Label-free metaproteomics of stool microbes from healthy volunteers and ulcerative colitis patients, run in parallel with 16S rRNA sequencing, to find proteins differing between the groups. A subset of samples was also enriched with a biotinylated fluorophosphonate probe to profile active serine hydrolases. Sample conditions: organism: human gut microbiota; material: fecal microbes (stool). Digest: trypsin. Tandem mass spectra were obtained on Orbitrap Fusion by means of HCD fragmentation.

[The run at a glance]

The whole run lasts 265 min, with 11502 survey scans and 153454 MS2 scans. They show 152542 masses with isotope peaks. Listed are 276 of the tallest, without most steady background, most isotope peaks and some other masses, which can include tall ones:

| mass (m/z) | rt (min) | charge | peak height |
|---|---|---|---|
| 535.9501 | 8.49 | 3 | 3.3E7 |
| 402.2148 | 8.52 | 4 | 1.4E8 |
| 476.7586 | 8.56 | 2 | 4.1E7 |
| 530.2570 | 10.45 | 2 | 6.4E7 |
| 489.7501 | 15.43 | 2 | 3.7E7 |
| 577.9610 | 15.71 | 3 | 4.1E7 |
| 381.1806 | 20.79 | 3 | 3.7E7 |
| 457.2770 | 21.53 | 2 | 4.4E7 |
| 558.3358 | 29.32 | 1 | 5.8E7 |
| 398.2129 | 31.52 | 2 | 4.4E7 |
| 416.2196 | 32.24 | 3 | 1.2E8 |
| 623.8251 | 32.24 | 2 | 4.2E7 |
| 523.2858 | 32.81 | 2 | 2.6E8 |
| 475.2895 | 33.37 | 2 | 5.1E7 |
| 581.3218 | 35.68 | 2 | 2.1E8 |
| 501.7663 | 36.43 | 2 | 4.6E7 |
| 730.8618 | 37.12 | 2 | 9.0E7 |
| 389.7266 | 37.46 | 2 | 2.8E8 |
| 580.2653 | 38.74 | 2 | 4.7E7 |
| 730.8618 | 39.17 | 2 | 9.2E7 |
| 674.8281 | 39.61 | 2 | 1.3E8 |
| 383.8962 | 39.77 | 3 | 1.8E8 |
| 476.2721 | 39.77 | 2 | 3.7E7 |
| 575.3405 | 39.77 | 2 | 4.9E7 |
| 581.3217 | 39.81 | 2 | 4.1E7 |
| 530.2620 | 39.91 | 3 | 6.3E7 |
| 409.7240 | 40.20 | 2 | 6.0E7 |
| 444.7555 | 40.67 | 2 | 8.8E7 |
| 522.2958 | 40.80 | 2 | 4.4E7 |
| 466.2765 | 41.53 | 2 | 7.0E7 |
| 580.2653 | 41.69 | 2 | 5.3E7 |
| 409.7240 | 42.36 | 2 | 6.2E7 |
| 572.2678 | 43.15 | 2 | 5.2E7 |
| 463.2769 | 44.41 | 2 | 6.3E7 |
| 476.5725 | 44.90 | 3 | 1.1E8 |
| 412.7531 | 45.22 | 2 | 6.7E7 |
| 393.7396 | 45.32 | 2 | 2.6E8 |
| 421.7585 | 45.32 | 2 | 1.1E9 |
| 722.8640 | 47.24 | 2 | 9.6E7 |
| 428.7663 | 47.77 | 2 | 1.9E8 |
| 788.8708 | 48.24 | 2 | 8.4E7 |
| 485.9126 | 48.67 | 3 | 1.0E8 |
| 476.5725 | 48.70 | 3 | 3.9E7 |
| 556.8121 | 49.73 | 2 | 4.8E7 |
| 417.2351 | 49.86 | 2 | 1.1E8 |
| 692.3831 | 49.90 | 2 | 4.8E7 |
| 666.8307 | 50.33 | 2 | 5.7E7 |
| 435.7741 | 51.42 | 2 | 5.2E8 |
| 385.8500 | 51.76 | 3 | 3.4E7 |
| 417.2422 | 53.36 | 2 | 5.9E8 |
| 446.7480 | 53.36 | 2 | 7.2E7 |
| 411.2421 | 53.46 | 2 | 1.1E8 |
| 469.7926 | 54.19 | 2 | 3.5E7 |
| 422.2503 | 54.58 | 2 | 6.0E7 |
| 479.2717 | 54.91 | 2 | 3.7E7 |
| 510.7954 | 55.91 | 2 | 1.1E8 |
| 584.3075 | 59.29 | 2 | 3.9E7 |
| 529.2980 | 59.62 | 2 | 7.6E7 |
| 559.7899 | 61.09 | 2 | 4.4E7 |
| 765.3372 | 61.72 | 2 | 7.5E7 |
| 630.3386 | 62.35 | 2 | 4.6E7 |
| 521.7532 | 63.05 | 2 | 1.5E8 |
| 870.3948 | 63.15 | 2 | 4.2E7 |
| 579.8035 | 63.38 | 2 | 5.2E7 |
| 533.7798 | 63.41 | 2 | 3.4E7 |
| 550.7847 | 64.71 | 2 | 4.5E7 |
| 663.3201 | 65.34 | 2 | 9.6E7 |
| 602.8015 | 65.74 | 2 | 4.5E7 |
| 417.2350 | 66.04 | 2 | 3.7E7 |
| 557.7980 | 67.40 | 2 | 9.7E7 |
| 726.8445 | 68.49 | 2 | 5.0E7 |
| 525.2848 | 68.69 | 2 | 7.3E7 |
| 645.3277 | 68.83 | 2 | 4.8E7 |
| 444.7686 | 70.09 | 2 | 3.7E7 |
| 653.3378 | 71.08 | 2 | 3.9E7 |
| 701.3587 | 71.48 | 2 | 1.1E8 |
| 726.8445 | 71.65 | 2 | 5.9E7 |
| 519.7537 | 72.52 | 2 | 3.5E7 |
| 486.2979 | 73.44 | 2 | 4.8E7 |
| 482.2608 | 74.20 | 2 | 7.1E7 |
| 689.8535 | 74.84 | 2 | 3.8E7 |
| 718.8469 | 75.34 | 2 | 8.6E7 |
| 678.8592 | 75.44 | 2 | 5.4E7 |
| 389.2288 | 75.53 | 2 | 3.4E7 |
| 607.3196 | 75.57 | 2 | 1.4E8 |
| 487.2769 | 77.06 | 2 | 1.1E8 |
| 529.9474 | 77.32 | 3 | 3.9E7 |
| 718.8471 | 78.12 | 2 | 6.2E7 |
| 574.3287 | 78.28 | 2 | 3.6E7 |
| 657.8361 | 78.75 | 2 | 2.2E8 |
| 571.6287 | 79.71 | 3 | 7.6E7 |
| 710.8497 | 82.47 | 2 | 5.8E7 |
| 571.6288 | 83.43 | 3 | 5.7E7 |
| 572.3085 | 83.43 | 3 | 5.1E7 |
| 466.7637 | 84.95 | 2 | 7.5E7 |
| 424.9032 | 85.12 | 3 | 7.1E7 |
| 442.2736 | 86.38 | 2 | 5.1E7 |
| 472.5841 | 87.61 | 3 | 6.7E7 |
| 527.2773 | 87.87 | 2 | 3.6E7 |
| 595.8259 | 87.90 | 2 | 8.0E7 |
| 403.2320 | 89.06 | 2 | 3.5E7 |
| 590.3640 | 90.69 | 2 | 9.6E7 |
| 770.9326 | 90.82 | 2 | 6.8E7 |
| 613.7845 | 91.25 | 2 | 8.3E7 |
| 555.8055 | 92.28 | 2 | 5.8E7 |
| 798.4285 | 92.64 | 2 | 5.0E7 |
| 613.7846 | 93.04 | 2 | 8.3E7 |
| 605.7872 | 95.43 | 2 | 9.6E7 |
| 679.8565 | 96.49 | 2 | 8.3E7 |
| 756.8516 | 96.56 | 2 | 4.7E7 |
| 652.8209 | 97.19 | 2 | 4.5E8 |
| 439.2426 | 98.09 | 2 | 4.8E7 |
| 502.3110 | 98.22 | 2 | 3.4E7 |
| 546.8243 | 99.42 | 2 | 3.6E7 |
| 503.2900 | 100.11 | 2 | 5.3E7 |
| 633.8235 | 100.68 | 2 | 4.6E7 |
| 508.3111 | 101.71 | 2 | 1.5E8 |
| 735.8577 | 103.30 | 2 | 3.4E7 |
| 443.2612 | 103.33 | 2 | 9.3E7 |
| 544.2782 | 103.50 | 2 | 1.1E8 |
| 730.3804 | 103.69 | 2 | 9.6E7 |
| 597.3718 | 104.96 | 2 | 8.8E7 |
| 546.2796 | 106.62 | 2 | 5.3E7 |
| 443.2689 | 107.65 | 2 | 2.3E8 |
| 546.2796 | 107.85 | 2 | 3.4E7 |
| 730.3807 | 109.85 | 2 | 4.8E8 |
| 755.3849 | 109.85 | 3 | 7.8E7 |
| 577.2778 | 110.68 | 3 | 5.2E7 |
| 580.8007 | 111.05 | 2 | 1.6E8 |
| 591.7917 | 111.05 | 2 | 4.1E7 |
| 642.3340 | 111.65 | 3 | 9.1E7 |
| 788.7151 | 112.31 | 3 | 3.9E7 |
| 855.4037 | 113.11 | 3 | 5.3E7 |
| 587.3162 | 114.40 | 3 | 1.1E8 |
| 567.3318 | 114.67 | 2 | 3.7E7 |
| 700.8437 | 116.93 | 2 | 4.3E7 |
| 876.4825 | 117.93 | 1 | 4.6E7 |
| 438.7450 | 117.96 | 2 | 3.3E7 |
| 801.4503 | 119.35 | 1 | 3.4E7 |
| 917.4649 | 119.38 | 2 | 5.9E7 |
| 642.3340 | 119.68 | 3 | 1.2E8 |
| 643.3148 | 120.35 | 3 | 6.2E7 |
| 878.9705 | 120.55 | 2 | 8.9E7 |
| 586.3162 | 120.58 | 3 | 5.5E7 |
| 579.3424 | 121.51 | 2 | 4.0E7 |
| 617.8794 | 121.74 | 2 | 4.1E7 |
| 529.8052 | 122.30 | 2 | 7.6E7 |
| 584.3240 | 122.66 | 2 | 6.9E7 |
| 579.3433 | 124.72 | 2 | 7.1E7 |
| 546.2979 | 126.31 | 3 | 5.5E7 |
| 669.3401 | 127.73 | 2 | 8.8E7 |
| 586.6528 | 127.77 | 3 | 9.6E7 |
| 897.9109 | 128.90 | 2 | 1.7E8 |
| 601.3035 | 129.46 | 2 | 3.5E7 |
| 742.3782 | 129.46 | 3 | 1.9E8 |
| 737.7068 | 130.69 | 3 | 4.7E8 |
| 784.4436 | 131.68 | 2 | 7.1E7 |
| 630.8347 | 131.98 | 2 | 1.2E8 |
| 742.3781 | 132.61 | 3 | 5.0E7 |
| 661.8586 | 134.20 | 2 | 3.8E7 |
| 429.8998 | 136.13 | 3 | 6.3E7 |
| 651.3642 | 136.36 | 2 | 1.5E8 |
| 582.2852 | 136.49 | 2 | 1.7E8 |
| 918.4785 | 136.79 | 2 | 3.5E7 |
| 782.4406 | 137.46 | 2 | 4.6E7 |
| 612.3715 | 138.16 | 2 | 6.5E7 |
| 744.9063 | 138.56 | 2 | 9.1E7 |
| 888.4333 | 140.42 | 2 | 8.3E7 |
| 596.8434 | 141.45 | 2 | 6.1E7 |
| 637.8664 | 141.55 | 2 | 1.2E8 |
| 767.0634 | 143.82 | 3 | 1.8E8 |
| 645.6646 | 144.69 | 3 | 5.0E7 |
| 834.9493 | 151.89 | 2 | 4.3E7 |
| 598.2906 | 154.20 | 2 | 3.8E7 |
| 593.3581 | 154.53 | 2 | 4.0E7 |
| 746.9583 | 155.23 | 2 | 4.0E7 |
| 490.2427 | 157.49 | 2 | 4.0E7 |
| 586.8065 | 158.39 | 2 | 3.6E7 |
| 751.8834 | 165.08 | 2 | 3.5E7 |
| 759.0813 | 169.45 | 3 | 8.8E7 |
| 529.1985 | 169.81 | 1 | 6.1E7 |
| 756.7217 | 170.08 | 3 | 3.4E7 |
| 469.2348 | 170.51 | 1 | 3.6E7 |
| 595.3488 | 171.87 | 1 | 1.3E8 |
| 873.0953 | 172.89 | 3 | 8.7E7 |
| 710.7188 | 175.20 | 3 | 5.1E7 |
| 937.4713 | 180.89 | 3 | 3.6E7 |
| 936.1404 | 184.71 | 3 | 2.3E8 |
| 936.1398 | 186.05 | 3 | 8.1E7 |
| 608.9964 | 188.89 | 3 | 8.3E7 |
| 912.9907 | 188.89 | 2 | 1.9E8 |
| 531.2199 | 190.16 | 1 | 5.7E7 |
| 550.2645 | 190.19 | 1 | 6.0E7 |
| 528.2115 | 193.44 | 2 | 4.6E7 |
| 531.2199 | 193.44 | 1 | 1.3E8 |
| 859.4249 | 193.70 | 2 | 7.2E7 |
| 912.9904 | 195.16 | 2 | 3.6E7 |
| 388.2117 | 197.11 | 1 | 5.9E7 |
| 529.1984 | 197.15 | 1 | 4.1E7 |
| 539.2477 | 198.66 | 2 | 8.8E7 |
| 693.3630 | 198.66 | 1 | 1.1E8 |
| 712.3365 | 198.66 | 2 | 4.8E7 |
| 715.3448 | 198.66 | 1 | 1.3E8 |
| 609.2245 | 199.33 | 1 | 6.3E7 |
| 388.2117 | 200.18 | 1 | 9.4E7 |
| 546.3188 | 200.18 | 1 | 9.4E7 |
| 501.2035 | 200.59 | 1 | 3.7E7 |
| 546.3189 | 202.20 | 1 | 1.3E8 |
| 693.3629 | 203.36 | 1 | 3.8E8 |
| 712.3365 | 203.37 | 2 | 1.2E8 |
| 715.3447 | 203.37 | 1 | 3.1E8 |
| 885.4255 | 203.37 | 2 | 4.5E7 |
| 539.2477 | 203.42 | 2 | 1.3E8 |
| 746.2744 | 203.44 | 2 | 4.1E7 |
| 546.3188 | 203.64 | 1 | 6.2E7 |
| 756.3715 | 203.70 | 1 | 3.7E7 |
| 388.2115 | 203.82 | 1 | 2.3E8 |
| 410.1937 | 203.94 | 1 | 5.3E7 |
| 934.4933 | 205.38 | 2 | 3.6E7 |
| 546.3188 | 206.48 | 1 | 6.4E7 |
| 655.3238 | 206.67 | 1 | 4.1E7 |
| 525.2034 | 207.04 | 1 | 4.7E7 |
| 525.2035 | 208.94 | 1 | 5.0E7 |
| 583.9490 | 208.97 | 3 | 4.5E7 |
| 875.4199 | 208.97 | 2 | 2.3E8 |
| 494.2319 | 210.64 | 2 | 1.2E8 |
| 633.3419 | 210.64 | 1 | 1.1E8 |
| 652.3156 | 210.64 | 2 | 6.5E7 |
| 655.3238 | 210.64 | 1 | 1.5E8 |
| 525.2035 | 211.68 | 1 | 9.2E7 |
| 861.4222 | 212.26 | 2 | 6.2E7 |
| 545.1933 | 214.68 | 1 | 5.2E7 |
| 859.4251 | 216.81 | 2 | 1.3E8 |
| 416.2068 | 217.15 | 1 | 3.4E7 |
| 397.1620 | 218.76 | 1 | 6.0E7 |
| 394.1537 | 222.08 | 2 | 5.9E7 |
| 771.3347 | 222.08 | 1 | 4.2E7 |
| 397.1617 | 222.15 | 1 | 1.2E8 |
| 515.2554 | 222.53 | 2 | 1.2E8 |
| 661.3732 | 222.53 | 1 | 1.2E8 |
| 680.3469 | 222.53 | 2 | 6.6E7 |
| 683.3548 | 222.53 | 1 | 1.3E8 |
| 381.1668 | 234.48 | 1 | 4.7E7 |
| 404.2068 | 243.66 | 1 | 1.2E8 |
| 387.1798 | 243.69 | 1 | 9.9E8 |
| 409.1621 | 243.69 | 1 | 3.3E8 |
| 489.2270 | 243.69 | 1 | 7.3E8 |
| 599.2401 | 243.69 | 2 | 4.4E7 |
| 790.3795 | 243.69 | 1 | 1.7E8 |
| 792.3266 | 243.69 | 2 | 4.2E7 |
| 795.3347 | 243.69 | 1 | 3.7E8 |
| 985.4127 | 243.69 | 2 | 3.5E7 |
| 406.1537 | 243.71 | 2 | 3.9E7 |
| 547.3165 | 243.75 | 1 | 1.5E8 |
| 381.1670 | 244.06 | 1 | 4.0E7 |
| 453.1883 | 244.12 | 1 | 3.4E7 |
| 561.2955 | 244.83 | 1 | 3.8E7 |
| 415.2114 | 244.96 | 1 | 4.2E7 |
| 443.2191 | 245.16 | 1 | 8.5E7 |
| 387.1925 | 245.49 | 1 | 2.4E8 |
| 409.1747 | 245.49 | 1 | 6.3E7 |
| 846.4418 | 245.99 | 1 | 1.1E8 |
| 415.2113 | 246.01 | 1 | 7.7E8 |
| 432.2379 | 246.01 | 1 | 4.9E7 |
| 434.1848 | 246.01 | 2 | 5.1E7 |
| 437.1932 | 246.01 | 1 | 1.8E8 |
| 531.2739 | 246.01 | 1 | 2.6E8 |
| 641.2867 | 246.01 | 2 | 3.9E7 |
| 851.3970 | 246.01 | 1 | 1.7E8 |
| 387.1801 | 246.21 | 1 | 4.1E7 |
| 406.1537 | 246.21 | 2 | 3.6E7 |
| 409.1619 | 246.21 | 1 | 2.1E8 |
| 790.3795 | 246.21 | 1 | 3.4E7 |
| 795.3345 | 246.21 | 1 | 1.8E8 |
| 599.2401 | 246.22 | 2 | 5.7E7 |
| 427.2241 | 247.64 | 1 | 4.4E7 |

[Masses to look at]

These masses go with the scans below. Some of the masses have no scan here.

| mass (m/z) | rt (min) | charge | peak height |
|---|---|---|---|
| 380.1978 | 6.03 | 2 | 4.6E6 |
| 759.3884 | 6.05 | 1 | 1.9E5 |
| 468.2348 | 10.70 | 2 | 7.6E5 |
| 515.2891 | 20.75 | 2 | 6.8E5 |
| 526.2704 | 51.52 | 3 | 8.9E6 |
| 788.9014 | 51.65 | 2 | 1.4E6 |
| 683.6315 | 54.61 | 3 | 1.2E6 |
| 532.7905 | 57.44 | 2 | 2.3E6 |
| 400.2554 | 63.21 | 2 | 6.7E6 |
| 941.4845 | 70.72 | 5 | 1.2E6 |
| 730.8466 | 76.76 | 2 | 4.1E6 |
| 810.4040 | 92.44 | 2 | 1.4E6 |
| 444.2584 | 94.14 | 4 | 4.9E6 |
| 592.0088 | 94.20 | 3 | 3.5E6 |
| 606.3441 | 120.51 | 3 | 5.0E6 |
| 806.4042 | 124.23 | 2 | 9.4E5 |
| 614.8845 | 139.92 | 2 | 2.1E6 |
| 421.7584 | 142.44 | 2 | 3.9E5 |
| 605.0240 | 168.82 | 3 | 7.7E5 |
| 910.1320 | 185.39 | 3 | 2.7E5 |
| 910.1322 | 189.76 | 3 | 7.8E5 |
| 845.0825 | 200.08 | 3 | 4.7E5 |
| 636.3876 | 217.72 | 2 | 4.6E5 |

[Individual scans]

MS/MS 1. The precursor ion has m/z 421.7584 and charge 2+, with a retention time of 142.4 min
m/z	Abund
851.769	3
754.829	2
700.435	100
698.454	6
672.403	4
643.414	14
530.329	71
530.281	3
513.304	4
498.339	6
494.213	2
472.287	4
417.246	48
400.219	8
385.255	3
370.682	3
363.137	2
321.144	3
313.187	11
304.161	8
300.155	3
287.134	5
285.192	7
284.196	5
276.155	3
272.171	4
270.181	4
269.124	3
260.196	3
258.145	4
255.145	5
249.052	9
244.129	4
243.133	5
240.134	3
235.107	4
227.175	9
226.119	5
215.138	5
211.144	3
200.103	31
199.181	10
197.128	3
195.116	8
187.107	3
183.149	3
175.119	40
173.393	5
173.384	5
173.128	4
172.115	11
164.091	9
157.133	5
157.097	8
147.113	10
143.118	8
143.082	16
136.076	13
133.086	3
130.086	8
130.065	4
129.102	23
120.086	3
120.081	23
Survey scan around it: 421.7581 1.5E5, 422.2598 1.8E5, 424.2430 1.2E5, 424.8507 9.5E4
What each peak is: [(143.082, "b1"), (175.119, "y1"), (199.181, "int. LI-CO"), (200.103, "b2"), (215.138, "int. LE-CO"), (227.175, "int. LI"), (243.133, "int. LE"), (284.196, "int. GLI"), (285.192, "a3"), (287.134, "y2-NH3"), (304.161, "y2"), (313.187, "b3"), (400.219, "y3-NH3"), (417.246, "y3"), (513.304, "y4-NH3"), (530.329, "y4"), (643.414, "y5"), (700.435, "y6")]
Top hit: [+43.0058]-VGLILER (confidence 0.85) or something unlisted (confidence 0.15)

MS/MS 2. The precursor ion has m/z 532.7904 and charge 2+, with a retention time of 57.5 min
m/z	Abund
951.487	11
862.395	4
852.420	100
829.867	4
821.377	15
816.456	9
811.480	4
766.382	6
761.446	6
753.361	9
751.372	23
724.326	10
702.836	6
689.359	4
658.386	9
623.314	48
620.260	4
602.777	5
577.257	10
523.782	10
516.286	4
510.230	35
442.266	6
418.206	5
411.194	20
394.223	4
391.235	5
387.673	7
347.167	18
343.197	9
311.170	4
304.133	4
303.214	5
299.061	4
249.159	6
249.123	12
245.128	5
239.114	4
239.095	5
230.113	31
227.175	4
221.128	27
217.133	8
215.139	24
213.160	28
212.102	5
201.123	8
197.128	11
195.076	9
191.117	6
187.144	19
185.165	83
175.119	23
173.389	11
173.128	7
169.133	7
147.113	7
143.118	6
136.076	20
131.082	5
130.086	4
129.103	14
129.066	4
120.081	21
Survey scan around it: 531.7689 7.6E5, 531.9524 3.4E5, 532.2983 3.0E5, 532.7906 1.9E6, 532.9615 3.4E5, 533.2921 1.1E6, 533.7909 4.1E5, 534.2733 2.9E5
What each peak is: [(136.076, "imm Y"), (173.128, "int. VT-CO"), (175.119, "y1"), (185.165, "a2"), (201.123, "int. VT"), (212.102, "int. TQ-H2O"), (213.160, "b2"), (230.113, "int. TQ"), (343.197, "int. TQL"), (347.167, "y3"), (442.266, "b4"), (510.230, "y4"), (523.782, "precursor-H2O^2+"), (623.314, "y5"), (751.372, "y6"), (852.420, "y7"), (951.487, "y8")]
Top hit: LVTQLYGDR (confidence 0.99)

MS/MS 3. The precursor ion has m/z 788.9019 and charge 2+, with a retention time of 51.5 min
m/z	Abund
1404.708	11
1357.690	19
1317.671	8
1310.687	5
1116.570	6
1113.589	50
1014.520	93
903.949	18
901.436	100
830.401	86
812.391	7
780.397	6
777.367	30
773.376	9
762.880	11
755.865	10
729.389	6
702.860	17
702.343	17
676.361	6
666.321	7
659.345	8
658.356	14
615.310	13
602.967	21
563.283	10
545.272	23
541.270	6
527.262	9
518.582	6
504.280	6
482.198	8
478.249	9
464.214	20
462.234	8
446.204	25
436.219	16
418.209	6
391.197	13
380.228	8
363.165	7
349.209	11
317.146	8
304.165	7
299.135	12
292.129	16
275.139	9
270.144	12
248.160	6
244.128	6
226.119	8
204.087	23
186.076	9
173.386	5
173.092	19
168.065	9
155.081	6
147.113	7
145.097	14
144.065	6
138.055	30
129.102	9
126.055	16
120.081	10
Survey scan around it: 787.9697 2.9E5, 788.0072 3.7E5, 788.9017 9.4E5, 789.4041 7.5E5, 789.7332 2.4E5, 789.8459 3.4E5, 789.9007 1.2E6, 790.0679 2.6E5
What each peak is: [(120.081, "imm F"), (129.102, "y1-H2O"), (145.097, "a2"), (147.113, "y1"), (155.081, "b2-H2O"), (173.092, "b2"), (248.160, "y2"), (292.129, "int. SGF"), (299.135, "b4-H2O"), (304.165, "int. GFV"), (317.146, "b4"), (349.209, "y3"), (363.165, "int. ASGF"), (391.197, "int. SGFV"), (436.219, "a5"), (446.204, "b5-H2O"), (464.214, "b5"), (478.249, "y4"), (541.270, "b12-H2O^2+"), (545.272, "b6-H2O"), (563.283, "b6"), (615.310, "y5"), (658.356, "b7-H2O"), (659.345, "y13^2+"), (676.361, "b7"), (702.343, "y6"), (702.860, "y14^2+"), (729.389, "b8-H2O"), (773.376, "y7"), (780.397, "precursor-NH3^2+"), (812.391, "y8-H2O"), (830.401, "y8"), (901.436, "y9"), (1014.520, "y10"), (1113.589, "y11"), (1317.671, "y13"), (1404.708, "y14")]
Top hit: TASGFVLAGASHETTK (confidence 0.99)

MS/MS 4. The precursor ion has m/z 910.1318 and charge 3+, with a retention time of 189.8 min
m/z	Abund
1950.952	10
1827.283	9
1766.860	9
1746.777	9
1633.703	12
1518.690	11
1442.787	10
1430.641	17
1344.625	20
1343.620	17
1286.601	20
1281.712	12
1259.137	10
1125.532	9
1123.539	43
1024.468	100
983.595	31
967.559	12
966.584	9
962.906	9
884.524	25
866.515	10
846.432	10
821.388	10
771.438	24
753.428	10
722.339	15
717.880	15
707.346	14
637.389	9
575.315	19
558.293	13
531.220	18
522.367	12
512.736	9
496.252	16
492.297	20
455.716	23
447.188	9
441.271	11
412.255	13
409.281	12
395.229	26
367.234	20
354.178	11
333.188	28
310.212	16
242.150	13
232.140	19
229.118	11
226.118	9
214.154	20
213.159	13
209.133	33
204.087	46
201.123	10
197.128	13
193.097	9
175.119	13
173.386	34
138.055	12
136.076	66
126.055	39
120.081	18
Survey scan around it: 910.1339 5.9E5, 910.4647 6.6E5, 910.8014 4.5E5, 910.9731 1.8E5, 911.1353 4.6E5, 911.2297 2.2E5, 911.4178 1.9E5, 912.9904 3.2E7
What each peak is: [(136.076, "imm Y"), (175.119, "y1"), (197.128, "int. PV"), (201.123, "int. ID-CO"), (213.159, "int. VL"), (214.154, "a2"), (229.118, "int. ID"), (232.140, "y2"), (242.150, "b2"), (310.212, "int. PVL"), (333.188, "y3"), (354.178, "y6^2+"), (395.229, "b4-NH3"), (409.281, "int. PVLV"), (412.255, "b4"), (441.271, "int. LVID"), (496.252, "y4"), (512.736, "y7^2+"), (522.367, "int. PVLVI"), (558.293, "b5-NH3"), (575.315, "b5"), (637.389, "int. PVLVID"), (707.346, "y6"), (753.428, "b7-H2O"), (771.438, "b7"), (866.515, "b8-H2O"), (884.524, "b8"), (983.595, "b9"), (1024.468, "y7"), (1123.539, "y8"), (1281.712, "b12-NH3"), (1286.601, "y9"), (1343.620, "y10"), (1344.625, "y10 iso1"), (1430.641, "y11"), (1442.787, "b14")]
Top hit: QIGLYPVLVIDSSGYVN[+203.0794]PNYTGR (confidence 0.90)

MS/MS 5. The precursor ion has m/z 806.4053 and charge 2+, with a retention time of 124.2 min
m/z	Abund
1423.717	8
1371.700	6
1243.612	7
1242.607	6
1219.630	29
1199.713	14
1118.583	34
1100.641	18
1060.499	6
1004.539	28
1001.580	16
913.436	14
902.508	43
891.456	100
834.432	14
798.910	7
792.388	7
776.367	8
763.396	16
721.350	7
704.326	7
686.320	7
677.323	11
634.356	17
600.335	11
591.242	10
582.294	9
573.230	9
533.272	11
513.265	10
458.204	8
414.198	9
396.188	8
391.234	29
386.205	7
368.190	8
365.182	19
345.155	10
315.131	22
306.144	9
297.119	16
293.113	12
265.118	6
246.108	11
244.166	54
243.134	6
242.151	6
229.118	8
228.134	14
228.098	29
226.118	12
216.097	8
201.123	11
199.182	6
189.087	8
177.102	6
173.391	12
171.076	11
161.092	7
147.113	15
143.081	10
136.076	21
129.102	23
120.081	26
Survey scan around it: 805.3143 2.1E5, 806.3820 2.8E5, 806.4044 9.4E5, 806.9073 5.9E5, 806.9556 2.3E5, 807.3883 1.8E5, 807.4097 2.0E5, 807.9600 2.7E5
What each peak is: [(120.081, "imm F"), (129.102, "y1-H2O"), (147.113, "y1"), (161.092, "a2"), (171.076, "b2-H2O"), (189.087, "b2"), (216.097, "int. TN"), (228.098, "b3-H2O"), (228.134, "int. NL"), (242.151, "int. LGA"), (244.166, "y2"), (246.108, "b3"), (306.144, "int. TGF"), (315.131, "int. GAEG"), (386.205, "int. TNLG"), (391.234, "y3"), (591.242, "b6-NH3"), (634.356, "y6"), (704.326, "b7-NH3"), (721.350, "b7"), (763.396, "y7"), (834.432, "y8"), (891.456, "y9"), (1004.539, "y10"), (1118.583, "y11"), (1219.630, "y12"), (1423.717, "y14")]
Top hit: STGFTNLGAEGSVFPK (confidence 0.99)

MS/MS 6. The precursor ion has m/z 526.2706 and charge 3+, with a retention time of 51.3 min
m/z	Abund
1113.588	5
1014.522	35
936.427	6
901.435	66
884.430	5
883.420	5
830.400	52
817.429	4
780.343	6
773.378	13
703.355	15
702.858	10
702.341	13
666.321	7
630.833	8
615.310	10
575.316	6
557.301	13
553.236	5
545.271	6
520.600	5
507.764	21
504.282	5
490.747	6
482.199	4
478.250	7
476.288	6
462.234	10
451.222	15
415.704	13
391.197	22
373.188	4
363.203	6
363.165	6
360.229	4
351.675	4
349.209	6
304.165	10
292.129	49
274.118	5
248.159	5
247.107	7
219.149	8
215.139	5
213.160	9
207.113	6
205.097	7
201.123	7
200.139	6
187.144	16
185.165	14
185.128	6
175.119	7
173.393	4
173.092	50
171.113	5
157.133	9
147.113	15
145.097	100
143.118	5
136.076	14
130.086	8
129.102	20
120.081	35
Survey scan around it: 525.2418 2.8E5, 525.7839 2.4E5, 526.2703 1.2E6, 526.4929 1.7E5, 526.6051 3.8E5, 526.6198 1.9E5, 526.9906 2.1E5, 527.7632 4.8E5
The same neutral mass as scan 3, in a different charge state and at about the same time. Shared peaks include scan 3's y5, y6, y7, y8, y9, y10, y11 and y14^2+.
What each peak is: [(120.081, "imm F"), (129.102, "y1-H2O"), (130.086, "y1-NH3"), (145.097, "a2"), (147.113, "y1"), (157.133, "int. LA-CO"), (173.092, "b2"), (185.128, "int. LA"), (185.165, "int. VL-CO"), (205.097, "int. GF"), (213.160, "int. VL"), (248.159, "y2"), (274.118, "int. SGF-H2O"), (292.129, "int. SGF"), (304.165, "int. GFV"), (349.209, "y3"), (351.675, "y6^2+"), (360.229, "int. FVL"), (363.165, "int. ASGF"), (391.197, "int. SGFV"), (415.704, "y8^2+"), (451.222, "y9^2+"), (478.250, "y4"), (507.764, "y10^2+"), (520.600, "precursor-NH3^3+"), (545.271, "b6-H2O"), (557.301, "y11^2+"), (615.310, "y5"), (630.833, "y12^2+"), (702.341, "y6"), (702.858, "y14^2+"), (703.355, "y14^2+ iso1"), (773.378, "y7"), (830.400, "y8"), (883.420, "y9-H2O"), (884.430, "y9-H2O iso1"), (901.435, "y9"), (1014.522, "y10"), (1113.588, "y11")]
Top hit: TASGFVLAGASHETTK (confidence 0.99)

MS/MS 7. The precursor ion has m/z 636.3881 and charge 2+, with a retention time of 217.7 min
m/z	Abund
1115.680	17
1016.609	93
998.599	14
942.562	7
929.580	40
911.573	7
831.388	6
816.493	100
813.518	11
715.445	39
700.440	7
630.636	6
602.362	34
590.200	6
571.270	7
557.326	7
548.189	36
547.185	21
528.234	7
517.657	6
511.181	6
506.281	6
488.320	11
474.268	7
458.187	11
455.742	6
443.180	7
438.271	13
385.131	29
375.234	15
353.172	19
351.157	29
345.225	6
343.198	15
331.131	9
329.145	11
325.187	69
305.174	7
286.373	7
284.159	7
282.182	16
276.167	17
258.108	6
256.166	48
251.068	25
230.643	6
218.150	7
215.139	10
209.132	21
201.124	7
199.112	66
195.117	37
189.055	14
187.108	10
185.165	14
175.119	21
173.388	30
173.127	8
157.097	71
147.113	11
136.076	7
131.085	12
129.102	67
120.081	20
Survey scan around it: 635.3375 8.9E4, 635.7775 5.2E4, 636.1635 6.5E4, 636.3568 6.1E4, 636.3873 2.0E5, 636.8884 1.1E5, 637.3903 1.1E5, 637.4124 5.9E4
What each peak is: [(129.102, "a1"), (157.097, "b1"), (173.127, "int. SL-CO"), (175.119, "y1"), (187.108, "int. VS"), (201.124, "int. SL"), (215.139, "int. LT"), (256.166, "b2"), (276.167, "y2"), (325.187, "b3-H2O"), (343.198, "b3"), (375.234, "y3"), (438.271, "b4-H2O"), (488.320, "y4"), (557.326, "b5"), (602.362, "y5"), (715.445, "y6"), (816.493, "y7"), (911.573, "y8-H2O"), (929.580, "y8"), (998.599, "y9-H2O"), (1016.609, "y9"), (1115.680, "y10")]
Top hit: [+43.0058]-LVSLTLNLVTR (confidence 0.85) or something unlisted (confidence 0.15)

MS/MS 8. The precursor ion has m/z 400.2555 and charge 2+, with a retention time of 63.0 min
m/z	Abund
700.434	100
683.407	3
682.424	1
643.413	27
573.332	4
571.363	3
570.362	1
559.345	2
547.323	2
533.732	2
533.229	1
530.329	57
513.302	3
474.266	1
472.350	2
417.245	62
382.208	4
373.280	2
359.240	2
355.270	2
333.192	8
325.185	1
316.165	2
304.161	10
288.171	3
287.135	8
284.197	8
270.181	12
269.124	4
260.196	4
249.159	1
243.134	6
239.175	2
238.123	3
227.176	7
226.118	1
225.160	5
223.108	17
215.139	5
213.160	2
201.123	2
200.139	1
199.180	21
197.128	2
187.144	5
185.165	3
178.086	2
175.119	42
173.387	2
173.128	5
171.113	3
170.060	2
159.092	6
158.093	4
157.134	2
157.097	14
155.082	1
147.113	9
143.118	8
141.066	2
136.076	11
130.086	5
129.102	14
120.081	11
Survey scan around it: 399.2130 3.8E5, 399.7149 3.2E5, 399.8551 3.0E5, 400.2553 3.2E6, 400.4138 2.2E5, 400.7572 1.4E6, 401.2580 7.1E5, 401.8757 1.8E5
Relative to scan 1, this peptide measures about 43.01 Da lighter. Shared peaks include that scan's y1, y2, y3, y4, y5 and y6. Moved by the same mass: scan 1's b2 to 157.097, b3 to 270.181.
What each peak is: [(129.102, "a2"), (143.118, "int. GL-CO"), (157.097, "b2"), (158.093, "y1-NH3"), (171.113, "int. GL"), (175.119, "y1"), (199.180, "int. LI-CO"), (215.139, "int. LE-CO"), (227.176, "int. LI"), (243.134, "int. LE"), (270.181, "b3"), (284.197, "int. GLI"), (287.135, "y2-NH3"), (304.161, "y2"), (417.245, "y3"), (513.302, "y4-NH3"), (530.329, "y4"), (643.413, "y5"), (682.424, "y6-H2O"), (683.407, "y6-NH3"), (700.434, "y6")]
Top hit: VGLILER (confidence 0.95)

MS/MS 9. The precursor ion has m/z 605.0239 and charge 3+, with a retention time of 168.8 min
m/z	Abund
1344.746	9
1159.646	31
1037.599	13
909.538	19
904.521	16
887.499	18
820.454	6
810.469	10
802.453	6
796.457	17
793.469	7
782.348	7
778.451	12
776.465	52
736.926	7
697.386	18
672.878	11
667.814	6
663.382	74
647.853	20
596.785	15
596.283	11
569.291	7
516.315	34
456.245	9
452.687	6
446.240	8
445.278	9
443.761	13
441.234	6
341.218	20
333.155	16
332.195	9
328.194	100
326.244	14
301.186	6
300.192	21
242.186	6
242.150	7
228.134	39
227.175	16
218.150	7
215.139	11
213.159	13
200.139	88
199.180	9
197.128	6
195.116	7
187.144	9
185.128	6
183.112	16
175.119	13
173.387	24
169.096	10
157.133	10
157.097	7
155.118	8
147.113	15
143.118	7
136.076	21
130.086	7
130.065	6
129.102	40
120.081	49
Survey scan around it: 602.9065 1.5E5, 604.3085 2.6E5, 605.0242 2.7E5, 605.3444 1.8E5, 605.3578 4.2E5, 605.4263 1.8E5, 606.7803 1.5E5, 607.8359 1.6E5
What each peak is: [(120.081, "imm F"), (129.102, "y1-H2O"), (130.086, "y1-NH3"), (147.113, "y1"), (157.133, "int. LA-CO"), (185.128, "int. LA"), (187.144, "int. TL-CO"), (197.128, "int. TL-H2O"), (199.180, "int. LI-CO"), (200.139, "a2"), (215.139, "int. TL"), (218.150, "y2"), (227.175, "int. LI"), (228.134, "b2"), (242.150, "int. LQ"), (242.186, "int. IK"), (332.195, "y6^2+"), (333.155, "int. FAN"), (341.218, "b3"), (441.234, "int. PETL"), (445.278, "y4"), (446.240, "int. LFAN"), (456.245, "int. KPET"), (516.315, "y5"), (569.291, "int. PETLQ"), (663.382, "y6"), (672.878, "y12^2+"), (736.926, "y13^2+"), (776.465, "y7"), (778.451, "b7-H2O"), (793.469, "y14^2+"), (796.457, "b7"), (887.499, "y8-NH3"), (904.521, "y8"), (909.538, "b8"), (1037.599, "b9"), (1344.746, "y12")]
Top hit: NLIKPETLQLFANLAK (confidence 0.99)

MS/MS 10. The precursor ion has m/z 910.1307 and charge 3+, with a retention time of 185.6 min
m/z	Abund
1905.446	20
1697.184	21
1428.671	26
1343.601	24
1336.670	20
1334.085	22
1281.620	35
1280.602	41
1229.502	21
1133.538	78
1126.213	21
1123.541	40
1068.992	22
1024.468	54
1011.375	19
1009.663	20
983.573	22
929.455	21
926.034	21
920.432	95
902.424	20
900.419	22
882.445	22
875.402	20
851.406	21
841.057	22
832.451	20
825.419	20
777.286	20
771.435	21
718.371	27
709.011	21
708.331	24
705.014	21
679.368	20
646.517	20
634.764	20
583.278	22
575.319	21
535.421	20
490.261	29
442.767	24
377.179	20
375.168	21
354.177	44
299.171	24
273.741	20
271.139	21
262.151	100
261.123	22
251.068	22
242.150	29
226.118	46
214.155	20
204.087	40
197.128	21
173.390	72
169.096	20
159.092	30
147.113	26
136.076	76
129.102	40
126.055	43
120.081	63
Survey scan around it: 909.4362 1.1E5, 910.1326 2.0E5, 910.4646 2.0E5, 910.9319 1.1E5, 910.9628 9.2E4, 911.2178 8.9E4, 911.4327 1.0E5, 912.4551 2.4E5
What each peak is: [(136.076, "imm Y"), (214.155, "a2"), (242.150, "b2"), (299.171, "b3"), (354.177, "y6^2+"), (575.319, "b5"), (771.435, "b7"), (1024.468, "y7"), (1123.541, "y8")]
Top hit: QIGLYPVLVIDSSGYVN[+203.0794]PNYTGR (confidence 0.30) or QIGLYPVLVIDSSGYVNPN[+203.0794]YTGR (confidence 0.05) or something unlisted (confidence 0.65)
These differ only in where the modification sits.

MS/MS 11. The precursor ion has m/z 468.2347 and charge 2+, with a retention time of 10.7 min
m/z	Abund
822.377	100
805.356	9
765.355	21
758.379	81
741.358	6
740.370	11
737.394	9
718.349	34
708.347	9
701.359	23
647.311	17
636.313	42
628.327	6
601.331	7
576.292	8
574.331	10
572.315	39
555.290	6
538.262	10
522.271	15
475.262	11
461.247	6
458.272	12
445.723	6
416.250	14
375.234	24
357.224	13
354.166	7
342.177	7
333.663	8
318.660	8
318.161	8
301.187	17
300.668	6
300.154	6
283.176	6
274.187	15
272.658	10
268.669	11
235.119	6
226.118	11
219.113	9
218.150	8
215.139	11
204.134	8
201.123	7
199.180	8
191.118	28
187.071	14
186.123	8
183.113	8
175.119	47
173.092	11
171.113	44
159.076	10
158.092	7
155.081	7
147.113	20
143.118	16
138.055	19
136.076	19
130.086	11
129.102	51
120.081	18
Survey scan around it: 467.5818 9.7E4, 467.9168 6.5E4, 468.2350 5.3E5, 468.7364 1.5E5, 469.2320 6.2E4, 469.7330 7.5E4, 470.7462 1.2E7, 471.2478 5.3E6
What each peak is: none
Top hit: no peptide assigned

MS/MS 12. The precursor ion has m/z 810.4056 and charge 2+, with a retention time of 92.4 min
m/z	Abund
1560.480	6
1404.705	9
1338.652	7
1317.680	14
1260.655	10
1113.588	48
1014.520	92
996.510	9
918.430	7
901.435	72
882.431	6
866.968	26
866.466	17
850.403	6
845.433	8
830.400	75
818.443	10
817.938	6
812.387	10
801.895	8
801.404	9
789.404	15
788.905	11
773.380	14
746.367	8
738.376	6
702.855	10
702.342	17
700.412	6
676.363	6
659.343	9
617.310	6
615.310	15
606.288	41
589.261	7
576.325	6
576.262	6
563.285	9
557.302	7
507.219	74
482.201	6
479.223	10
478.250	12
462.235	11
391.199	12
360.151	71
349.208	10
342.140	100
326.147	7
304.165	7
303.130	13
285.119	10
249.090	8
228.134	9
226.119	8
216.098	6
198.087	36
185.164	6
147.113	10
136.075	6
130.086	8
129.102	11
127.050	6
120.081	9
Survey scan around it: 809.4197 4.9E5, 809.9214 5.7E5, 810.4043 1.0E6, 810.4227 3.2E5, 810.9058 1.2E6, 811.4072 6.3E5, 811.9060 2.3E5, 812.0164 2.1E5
Against scan 6, this peptide measures about 43.01 Da heavier. Shared peaks include that scan's y6, y7, y8, y9, y10, y11, y11^2+ and y14^2+. Shifted by that mass: that scan's b2 to 216.098.
What each peak is: [(120.081, "imm F"), (129.102, "y1-H2O"), (130.086, "y1-NH3"), (147.113, "y1"), (198.087, "b2-H2O"), (216.098, "b2"), (285.119, "b3-H2O"), (303.130, "b3"), (304.165, "int. GFV"), (342.140, "b4-H2O"), (349.208, "y3"), (360.151, "b4"), (391.199, "int. SGFV"), (478.250, "y4"), (479.223, "a5"), (507.219, "b5"), (557.302, "y11^2+"), (606.288, "b6"), (615.310, "y5"), (659.343, "y13^2+"), (702.342, "y6"), (702.855, "y14^2+"), (738.376, "y15^2+"), (773.380, "y7"), (801.404, "precursor-H2O^2+"), (801.895, "precursor-NH3^2+"), (812.387, "y8-H2O"), (830.400, "y8"), (901.435, "y9"), (996.510, "y10-H2O"), (1014.520, "y10"), (1113.588, "y11"), (1260.655, "y12"), (1317.680, "y13"), (1404.705, "y14")]
Top hit: [+43.0058]-TASGFVLAGASHETTK (confidence 0.90)

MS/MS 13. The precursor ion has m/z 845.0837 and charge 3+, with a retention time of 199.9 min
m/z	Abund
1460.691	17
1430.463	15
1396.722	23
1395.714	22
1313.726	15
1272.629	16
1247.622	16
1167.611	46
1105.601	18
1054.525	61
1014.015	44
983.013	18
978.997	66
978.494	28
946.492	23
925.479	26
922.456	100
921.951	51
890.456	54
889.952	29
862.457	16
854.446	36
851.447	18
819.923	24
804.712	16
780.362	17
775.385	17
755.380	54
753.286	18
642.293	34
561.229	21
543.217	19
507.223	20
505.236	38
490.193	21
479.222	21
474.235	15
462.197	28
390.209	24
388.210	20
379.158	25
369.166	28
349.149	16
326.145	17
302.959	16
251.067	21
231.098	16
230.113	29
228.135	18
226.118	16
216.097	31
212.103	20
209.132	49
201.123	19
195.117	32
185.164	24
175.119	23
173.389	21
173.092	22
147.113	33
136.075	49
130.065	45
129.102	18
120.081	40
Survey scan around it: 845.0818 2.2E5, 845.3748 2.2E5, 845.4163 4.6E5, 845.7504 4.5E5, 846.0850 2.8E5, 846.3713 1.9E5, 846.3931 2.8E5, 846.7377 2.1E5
What each peak is: [(136.075, "imm Y"), (175.119, "y1"), (212.103, "b3-H2O"), (230.113, "b3"), (326.145, "b4-H2O"), (349.149, "int. NYA"), (379.158, "int. TNY"), (390.209, "y3"), (479.222, "a5"), (490.193, "b5-NH3"), (505.236, "y4"), (507.223, "b5"), (561.229, "b6-NH3"), (642.293, "y5"), (755.380, "y6"), (819.923, "y15^2+"), (854.446, "y7"), (889.952, "y17-CH4SO^2+"), (890.456, "y17-CH4SO^2+ iso1"), (921.951, "y17^2+"), (922.456, "y17^2+ iso1"), (925.479, "y8"), (946.492, "y18-CH4SO^2+"), (978.494, "y18^2+"), (1014.015, "y19^2+"), (1054.525, "y9"), (1167.611, "y10"), (1395.714, "y12"), (1396.722, "y12 iso1")]
Top hit: GATNYAIGM[+15.9949]SGVDIIEAVLHDTNR (confidence 0.99)

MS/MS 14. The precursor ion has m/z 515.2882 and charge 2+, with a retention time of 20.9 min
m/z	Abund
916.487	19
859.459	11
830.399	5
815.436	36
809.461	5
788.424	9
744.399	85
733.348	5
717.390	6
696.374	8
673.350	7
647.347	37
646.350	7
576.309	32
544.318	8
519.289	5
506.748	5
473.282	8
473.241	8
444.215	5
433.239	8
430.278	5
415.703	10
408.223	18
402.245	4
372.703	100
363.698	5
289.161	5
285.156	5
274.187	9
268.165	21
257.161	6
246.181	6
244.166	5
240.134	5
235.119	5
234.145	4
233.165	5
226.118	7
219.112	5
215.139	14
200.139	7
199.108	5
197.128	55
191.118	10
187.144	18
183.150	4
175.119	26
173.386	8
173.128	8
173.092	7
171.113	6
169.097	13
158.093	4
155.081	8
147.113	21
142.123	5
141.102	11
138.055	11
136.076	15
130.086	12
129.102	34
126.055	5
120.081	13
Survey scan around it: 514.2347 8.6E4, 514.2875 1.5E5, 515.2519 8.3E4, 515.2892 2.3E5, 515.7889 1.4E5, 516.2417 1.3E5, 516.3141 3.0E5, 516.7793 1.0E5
What each peak is: [(141.102, "int. AP-CO"), (155.081, "int. TA-H2O"), (158.093, "y1-NH3"), (169.097, "int. AP"), (173.092, "int. TA"), (175.119, "y1"), (187.144, "a2"), (197.128, "b2-H2O"), (215.139, "b2"), (226.118, "int. PAG"), (240.134, "int. APA"), (268.165, "b3-H2O"), (363.698, "y8-H2O^2+"), (372.703, "y8^2+"), (408.223, "y9^2+"), (519.289, "y5"), (576.309, "y6"), (647.347, "y7"), (744.399, "y8"), (815.436, "y9"), (916.487, "y10")]
Top hit: ITAPAGTTAAR (confidence 0.99)

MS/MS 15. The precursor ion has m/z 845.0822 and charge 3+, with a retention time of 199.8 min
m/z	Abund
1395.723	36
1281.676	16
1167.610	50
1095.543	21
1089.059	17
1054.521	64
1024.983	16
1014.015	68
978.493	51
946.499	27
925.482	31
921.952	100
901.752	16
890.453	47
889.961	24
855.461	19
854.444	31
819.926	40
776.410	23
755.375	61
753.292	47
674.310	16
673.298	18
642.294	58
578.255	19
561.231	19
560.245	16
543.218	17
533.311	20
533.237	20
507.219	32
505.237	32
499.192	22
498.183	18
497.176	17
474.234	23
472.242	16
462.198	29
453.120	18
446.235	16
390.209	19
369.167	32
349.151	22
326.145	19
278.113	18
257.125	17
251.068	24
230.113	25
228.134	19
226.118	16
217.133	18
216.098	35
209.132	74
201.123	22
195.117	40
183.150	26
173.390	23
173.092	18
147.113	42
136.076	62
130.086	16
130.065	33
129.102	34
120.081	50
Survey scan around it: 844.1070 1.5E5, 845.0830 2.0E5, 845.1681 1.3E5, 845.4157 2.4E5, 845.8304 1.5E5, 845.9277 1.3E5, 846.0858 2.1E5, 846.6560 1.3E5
The same precursor as scan 13 and at about the same time. Shared peaks include scan 13's y8, y9, y10, y12, y15^2+, y17^2+, y18^2+ and y19^2+.
What each peak is: [(136.076, "imm Y"), (173.092, "int. AT"), (216.098, "int. TN"), (230.113, "b3"), (278.113, "int. NY"), (326.145, "b4-H2O"), (349.151, "int. NYA"), (390.209, "y3"), (505.237, "y4"), (507.219, "b5"), (560.245, "b6-H2O"), (561.231, "b6-NH3"), (578.255, "b6"), (642.294, "y5"), (674.310, "b7-NH3"), (755.375, "y6"), (776.410, "y14^2+"), (819.926, "y15^2+"), (854.444, "y7"), (921.952, "y17^2+"), (925.482, "y8"), (946.499, "y18-CH4SO^2+"), (978.493, "y18^2+"), (1014.015, "y19^2+"), (1054.521, "y9"), (1095.543, "y20^2+"), (1167.610, "y10"), (1395.723, "y12")]
Top hit: GATNYAIGM[+15.9949]SGVDIIEAVLHDTNR (confidence 0.99)

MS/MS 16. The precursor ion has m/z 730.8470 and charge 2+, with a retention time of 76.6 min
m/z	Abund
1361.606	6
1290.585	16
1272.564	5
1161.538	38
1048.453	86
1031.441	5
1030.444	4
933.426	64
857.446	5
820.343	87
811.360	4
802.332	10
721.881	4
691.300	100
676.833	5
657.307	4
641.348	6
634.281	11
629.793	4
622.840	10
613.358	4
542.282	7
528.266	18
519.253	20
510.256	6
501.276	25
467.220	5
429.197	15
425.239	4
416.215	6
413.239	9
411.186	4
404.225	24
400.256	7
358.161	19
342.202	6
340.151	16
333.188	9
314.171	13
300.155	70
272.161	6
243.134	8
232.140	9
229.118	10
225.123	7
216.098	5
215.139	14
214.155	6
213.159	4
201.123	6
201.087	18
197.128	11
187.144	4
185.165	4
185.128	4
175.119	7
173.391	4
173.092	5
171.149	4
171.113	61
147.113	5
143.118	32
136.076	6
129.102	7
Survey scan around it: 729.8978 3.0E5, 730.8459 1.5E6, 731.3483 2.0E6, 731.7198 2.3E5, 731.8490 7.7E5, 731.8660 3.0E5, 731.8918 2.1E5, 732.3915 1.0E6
What each peak is: [(143.118, "a2"), (171.113, "b2"), (173.092, "int. AT"), (175.119, "y1"), (201.087, "int. AE"), (201.123, "int. LD-CO"), (215.139, "int. EL-CO"), (225.123, "int. EL-H2O"), (229.118, "int. LD"), (232.140, "y2"), (243.134, "int. EL"), (272.161, "a3"), (300.155, "b3"), (314.171, "int. AEL"), (333.188, "y3"), (340.151, "int. ELD-H2O"), (342.202, "int. LDL"), (358.161, "int. ELD"), (404.225, "y4"), (413.239, "b4"), (429.197, "int. AELD"), (467.220, "y9^2+"), (510.256, "b5-H2O"), (519.253, "y5"), (528.266, "b5"), (613.358, "a6"), (634.281, "y6"), (641.348, "b6"), (691.300, "y7"), (802.332, "y8-H2O"), (820.343, "y8"), (933.426, "y9"), (1030.444, "y10-H2O"), (1048.453, "y10"), (1161.538, "y11"), (1272.564, "y12-H2O"), (1290.585, "y12"), (1361.606, "y13")]
Top hit: VAELDLEGDDATGR (confidence 0.99)

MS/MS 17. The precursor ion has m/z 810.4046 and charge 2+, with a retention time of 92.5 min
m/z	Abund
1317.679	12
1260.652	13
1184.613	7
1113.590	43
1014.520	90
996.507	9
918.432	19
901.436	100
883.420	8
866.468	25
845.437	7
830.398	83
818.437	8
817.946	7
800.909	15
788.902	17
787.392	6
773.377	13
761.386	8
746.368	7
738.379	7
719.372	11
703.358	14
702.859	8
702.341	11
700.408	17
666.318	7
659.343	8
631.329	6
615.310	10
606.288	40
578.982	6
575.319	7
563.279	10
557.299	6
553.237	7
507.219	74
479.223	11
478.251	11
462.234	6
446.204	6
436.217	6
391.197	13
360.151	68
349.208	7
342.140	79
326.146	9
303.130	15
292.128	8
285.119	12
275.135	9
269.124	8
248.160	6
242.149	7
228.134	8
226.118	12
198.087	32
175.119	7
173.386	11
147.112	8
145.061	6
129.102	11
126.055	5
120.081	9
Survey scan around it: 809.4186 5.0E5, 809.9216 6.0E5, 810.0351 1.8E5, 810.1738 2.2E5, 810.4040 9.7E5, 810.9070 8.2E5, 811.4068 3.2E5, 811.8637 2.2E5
Same precursor as scan 12 and at about the same time. The peaks in common include scan 12's y10, y11, y11^2+, y12, y13, y13^2+, y14^2+ and y15^2+.
What each peak is: [(120.081, "imm F"), (129.102, "y1-H2O"), (145.061, "b1"), (147.112, "y1"), (198.087, "b2-H2O"), (242.149, "int. LAG"), (248.160, "y2"), (275.135, "a3"), (285.119, "b3-H2O"), (292.128, "int. SGF"), (303.130, "b3"), (342.140, "b4-H2O"), (349.208, "y3"), (360.151, "b4"), (391.197, "int. SGFV"), (478.251, "y4"), (479.223, "a5"), (507.219, "b5"), (557.299, "y11^2+"), (606.288, "b6"), (615.310, "y5"), (659.343, "y13^2+"), (702.341, "y6"), (702.859, "y14^2+"), (703.358, "y14^2+ iso1"), (719.372, "b7"), (738.379, "y15^2+"), (773.377, "y7"), (830.398, "y8"), (883.420, "y9-H2O"), (901.436, "y9"), (996.507, "y10-H2O"), (1014.520, "y10"), (1113.590, "y11"), (1260.652, "y12"), (1317.679, "y13")]
Top hit: [+43.0058]-TASGFVLAGASHETTK (confidence 0.90)

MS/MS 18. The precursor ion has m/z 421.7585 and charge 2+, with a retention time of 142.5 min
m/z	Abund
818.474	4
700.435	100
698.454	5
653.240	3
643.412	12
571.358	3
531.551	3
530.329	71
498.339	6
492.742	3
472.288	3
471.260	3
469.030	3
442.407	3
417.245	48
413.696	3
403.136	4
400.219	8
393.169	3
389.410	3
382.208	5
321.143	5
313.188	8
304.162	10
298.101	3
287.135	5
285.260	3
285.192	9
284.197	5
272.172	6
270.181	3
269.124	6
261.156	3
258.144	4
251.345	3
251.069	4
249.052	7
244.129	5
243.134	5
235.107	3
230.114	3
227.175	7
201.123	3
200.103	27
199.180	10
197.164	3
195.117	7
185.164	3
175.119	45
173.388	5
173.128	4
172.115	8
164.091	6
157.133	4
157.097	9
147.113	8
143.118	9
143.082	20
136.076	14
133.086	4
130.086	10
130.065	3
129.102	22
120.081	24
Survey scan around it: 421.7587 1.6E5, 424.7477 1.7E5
The same precursor as scan 1 and at about the same time. Recurring here: that scan's b2, b3, y1, y2, y3, y4, y5 and y6.
What each peak is: [(143.082, "b1"), (175.119, "y1"), (199.180, "int. LI-CO"), (200.103, "b2"), (227.175, "int. LI"), (243.134, "int. LE"), (284.197, "int. GLI"), (285.192, "a3"), (287.135, "y2-NH3"), (304.162, "y2"), (313.188, "b3"), (400.219, "y3-NH3"), (417.245, "y3"), (530.329, "y4"), (643.412, "y5"), (700.435, "y6")]
Top hit: [+43.0058]-VGLILER (confidence 0.85) or something unlisted (confidence 0.15)

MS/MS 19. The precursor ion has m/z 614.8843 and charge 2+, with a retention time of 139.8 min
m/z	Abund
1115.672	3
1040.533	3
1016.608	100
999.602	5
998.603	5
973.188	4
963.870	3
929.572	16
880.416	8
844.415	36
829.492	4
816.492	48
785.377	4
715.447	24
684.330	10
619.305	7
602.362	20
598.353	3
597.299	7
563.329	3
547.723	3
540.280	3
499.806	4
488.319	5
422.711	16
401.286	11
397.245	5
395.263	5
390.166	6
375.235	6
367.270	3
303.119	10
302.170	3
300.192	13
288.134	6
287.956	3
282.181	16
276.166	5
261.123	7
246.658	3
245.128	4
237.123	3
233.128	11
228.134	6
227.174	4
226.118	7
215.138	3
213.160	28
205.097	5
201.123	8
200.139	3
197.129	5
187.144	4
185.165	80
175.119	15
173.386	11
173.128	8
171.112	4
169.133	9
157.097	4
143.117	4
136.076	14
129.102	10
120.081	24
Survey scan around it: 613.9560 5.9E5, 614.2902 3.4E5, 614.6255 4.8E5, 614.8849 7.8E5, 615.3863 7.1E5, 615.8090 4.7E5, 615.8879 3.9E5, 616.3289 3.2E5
Relative to scan 7, the neutral mass is about 43.01 Da lighter. The peaks in common include scan 7's y3, y4, y5, y6, y7, y8, y9 and y10. Moved by the same mass: that scan's b2 to 213.160, b3 to 300.192.
What each peak is: [(173.128, "int. SL-CO"), (175.119, "y1"), (185.165, "a2"), (187.144, "int. LT-CO"), (197.129, "int. LT-H2O"), (200.139, "int. LN-CO"), (201.123, "int. SL"), (213.160, "b2"), (215.138, "int. LT"), (228.134, "int. LN"), (276.166, "y2"), (282.181, "b3-H2O"), (300.192, "b3"), (302.170, "int. SLT"), (375.235, "y3"), (395.263, "b4-H2O"), (488.319, "y4"), (499.806, "y9-H2O^2+"), (602.362, "y5"), (715.447, "y6"), (816.492, "y7"), (929.572, "y8"), (998.603, "y9-H2O"), (999.602, "y9-H2O iso1"), (1016.608, "y9"), (1115.672, "y10")]
Top hit: LVSLTLNLVTR (confidence 0.99)

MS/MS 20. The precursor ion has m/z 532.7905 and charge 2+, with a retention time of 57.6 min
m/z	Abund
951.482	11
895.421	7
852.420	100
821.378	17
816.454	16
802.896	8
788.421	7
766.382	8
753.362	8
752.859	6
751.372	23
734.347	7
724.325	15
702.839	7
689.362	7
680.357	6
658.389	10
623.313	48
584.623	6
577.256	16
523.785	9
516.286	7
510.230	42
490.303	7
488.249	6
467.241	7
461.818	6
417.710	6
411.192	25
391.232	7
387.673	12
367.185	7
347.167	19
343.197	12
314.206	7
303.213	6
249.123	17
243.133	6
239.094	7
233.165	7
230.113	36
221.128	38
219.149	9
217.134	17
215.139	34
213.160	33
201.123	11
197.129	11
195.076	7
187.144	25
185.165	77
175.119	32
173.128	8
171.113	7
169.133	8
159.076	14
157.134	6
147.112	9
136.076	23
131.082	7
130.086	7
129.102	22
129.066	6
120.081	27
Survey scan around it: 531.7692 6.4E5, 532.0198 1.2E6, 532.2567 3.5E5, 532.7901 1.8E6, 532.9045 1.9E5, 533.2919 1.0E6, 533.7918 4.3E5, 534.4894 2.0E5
The same precursor as scan 2 and at about the same time. Recurring here: scan 2's b2, y1, y3, y4, y5, y6, y7 and y8.
What each peak is: [(136.076, "imm Y"), (173.128, "int. VT-CO"), (175.119, "y1"), (185.165, "a2"), (201.123, "int. VT"), (213.160, "b2"), (230.113, "int. TQ"), (314.206, "b3"), (343.197, "int. TQL"), (347.167, "y3"), (367.185, "y6-H2O^2+"), (417.710, "y7-H2O^2+"), (467.241, "y8-H2O^2+"), (510.230, "y4"), (523.785, "precursor-H2O^2+"), (623.313, "y5"), (734.347, "y6-NH3"), (751.372, "y6"), (852.420, "y7"), (951.482, "y8")]
Top hit: LVTQLYGDR (confidence 0.99)

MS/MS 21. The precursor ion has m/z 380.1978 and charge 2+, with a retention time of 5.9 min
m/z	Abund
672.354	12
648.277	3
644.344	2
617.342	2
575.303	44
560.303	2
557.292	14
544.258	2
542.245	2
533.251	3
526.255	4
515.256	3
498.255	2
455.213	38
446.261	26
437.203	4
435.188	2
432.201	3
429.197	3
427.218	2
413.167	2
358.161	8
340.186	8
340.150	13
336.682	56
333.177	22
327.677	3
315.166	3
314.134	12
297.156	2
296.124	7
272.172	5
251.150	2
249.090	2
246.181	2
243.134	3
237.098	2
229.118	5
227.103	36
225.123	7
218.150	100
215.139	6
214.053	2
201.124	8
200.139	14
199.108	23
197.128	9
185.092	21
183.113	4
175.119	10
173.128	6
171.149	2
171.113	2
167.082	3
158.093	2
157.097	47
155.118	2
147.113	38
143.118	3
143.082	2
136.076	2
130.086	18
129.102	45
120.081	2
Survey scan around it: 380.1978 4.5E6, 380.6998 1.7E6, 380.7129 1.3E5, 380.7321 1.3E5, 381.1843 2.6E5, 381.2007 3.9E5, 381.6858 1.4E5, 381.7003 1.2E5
What each peak is: [(129.102, "y1-H2O"), (130.086, "y1-NH3"), (147.113, "y1"), (157.097, "a2"), (167.082, "b2-H2O"), (185.092, "b2"), (199.108, "int. PE-CO"), (200.139, "y2-H2O"), (201.124, "y2-NH3"), (215.139, "int. EL-CO"), (218.150, "y2"), (225.123, "int. EL-H2O"), (227.103, "int. PE"), (229.118, "int. LD"), (243.134, "int. EL"), (296.124, "b3-H2O"), (314.134, "b3"), (315.166, "y3-H2O"), (327.677, "y6-H2O^2+"), (333.177, "y3"), (336.682, "y6^2+"), (340.150, "int. ELD-H2O"), (340.186, "int. PEL"), (358.161, "int. ELD"), (427.218, "b4"), (429.197, "int. ELDA"), (446.261, "y4"), (455.213, "int. PELD"), (542.245, "b5"), (557.292, "y5-H2O"), (575.303, "y5"), (672.354, "y6")]
Top hit: SPELDAK (confidence 0.99)

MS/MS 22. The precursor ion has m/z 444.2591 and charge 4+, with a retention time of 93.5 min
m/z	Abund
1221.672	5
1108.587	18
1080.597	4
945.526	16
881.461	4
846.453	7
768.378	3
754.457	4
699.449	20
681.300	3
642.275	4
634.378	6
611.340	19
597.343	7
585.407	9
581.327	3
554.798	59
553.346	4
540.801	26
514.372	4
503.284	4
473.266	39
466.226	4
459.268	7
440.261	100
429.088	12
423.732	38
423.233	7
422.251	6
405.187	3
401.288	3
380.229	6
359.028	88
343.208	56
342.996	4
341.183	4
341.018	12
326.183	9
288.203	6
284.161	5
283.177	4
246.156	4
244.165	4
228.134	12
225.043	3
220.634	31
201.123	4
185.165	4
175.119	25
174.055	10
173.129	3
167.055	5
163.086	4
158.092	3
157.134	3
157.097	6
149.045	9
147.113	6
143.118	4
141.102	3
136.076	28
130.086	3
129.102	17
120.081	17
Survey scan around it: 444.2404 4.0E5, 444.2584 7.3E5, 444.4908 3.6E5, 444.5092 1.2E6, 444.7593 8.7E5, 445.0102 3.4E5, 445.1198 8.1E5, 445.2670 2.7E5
What each peak is: [(129.102, "a2"), (136.076, "imm Y"), (157.097, "b2"), (158.092, "y1-NH3"), (175.119, "y1"), (220.634, "y4^2+"), (228.134, "b3"), (246.156, "y2"), (326.183, "y3-NH3"), (343.208, "y3"), (422.251, "y4-H2O"), (423.233, "y4-NH3"), (423.732, "b8^2+"), (440.261, "y4"), (473.266, "b9^2+"), (553.346, "y5"), (554.798, "b10^2+"), (611.340, "b11^2+"), (634.378, "b6"), (846.453, "b8"), (945.526, "b9"), (1080.597, "a10"), (1108.587, "b10"), (1221.672, "b11")]
Top hit: GVALHRPDVYLLPPAR (confidence 0.99)

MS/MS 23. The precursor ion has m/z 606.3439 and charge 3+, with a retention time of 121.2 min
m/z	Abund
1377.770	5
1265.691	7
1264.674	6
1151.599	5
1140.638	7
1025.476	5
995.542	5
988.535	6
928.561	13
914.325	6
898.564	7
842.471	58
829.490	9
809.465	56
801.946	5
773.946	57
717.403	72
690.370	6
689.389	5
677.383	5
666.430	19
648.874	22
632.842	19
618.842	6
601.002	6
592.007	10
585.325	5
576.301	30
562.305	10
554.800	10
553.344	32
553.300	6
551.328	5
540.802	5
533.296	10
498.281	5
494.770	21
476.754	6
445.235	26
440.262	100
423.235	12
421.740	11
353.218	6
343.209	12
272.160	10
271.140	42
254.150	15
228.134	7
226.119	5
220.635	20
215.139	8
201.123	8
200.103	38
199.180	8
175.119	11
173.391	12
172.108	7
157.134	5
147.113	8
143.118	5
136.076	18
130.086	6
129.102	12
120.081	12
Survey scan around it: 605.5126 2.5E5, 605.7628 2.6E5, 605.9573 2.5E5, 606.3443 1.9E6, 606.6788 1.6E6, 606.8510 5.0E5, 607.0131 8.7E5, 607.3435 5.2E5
Against scan 22, the neutral mass is about 43.00 Da heavier. Shared peaks include scan 22's y1, y3, y4, y4^2+ and y5. Shifted by that mass, divided by the ion's charge: scan 22's b2 to 200.103, b3 to 271.140, b6 to 677.383, b8^2+ to 445.235, b9 to 988.535.
What each peak is: [(136.076, "imm Y"), (172.108, "y3^2+"), (175.119, "y1"), (200.103, "b2"), (220.635, "y4^2+"), (271.140, "b3"), (343.209, "y3"), (423.235, "y4-NH3"), (440.262, "y4"), (445.235, "b8^2+"), (494.770, "b9^2+"), (553.344, "y5"), (576.301, "b10^2+"), (632.842, "b11^2+"), (648.874, "y11^2+"), (666.430, "y6"), (677.383, "b6"), (689.389, "b12^2+"), (717.403, "y12^2+"), (773.946, "y13^2+"), (809.465, "y14^2+"), (829.490, "y7"), (928.561, "y8"), (988.535, "b9"), (1140.638, "y10"), (1151.599, "b10"), (1264.674, "b11"), (1377.770, "b12")]
Top hit: [+43.0058]-GVALHRPDVYLLPPAR (confidence 0.85) or something unlisted (confidence 0.15)

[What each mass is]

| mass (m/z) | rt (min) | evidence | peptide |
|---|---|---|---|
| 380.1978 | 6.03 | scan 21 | SPELDAK |
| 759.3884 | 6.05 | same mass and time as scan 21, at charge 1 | SPELDAK |
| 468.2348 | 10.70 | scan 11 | no label |
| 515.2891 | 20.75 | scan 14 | ITAPAGTTAAR |
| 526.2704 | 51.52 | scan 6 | TASGFVLAGASHETTK |
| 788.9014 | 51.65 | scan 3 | TASGFVLAGASHETTK |
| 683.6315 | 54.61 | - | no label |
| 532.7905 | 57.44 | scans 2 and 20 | LVTQLYGDR |
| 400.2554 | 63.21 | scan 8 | VGLILER |
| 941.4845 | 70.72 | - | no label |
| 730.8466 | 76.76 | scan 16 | VAELDLEGDDATGR |
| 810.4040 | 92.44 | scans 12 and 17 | [+43.0058]-TASGFVLAGASHETTK |
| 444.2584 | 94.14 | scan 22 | GVALHRPDVYLLPPAR |
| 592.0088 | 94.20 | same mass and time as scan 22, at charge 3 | GVALHRPDVYLLPPAR |
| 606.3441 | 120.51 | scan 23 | [+43.0058]-GVALHRPDVYLLPPAR |
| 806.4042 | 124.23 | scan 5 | STGFTNLGAEGSVFPK |
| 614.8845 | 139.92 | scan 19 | LVSLTLNLVTR |
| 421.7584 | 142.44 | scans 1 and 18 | [+43.0058]-VGLILER |
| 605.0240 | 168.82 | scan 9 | NLIKPETLQLFANLAK |
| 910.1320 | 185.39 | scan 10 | QIGLYPVLVIDSSGYVN[+203.0794]PNYTGR (only a guess) |
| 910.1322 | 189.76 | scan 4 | QIGLYPVLVIDSSGYVN[+203.0794]PNYTGR |
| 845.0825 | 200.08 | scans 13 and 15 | GATNYAIGM[+15.9949]SGVDIIEAVLHDTNR |
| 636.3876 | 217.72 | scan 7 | [+43.0058]-LVSLTLNLVTR |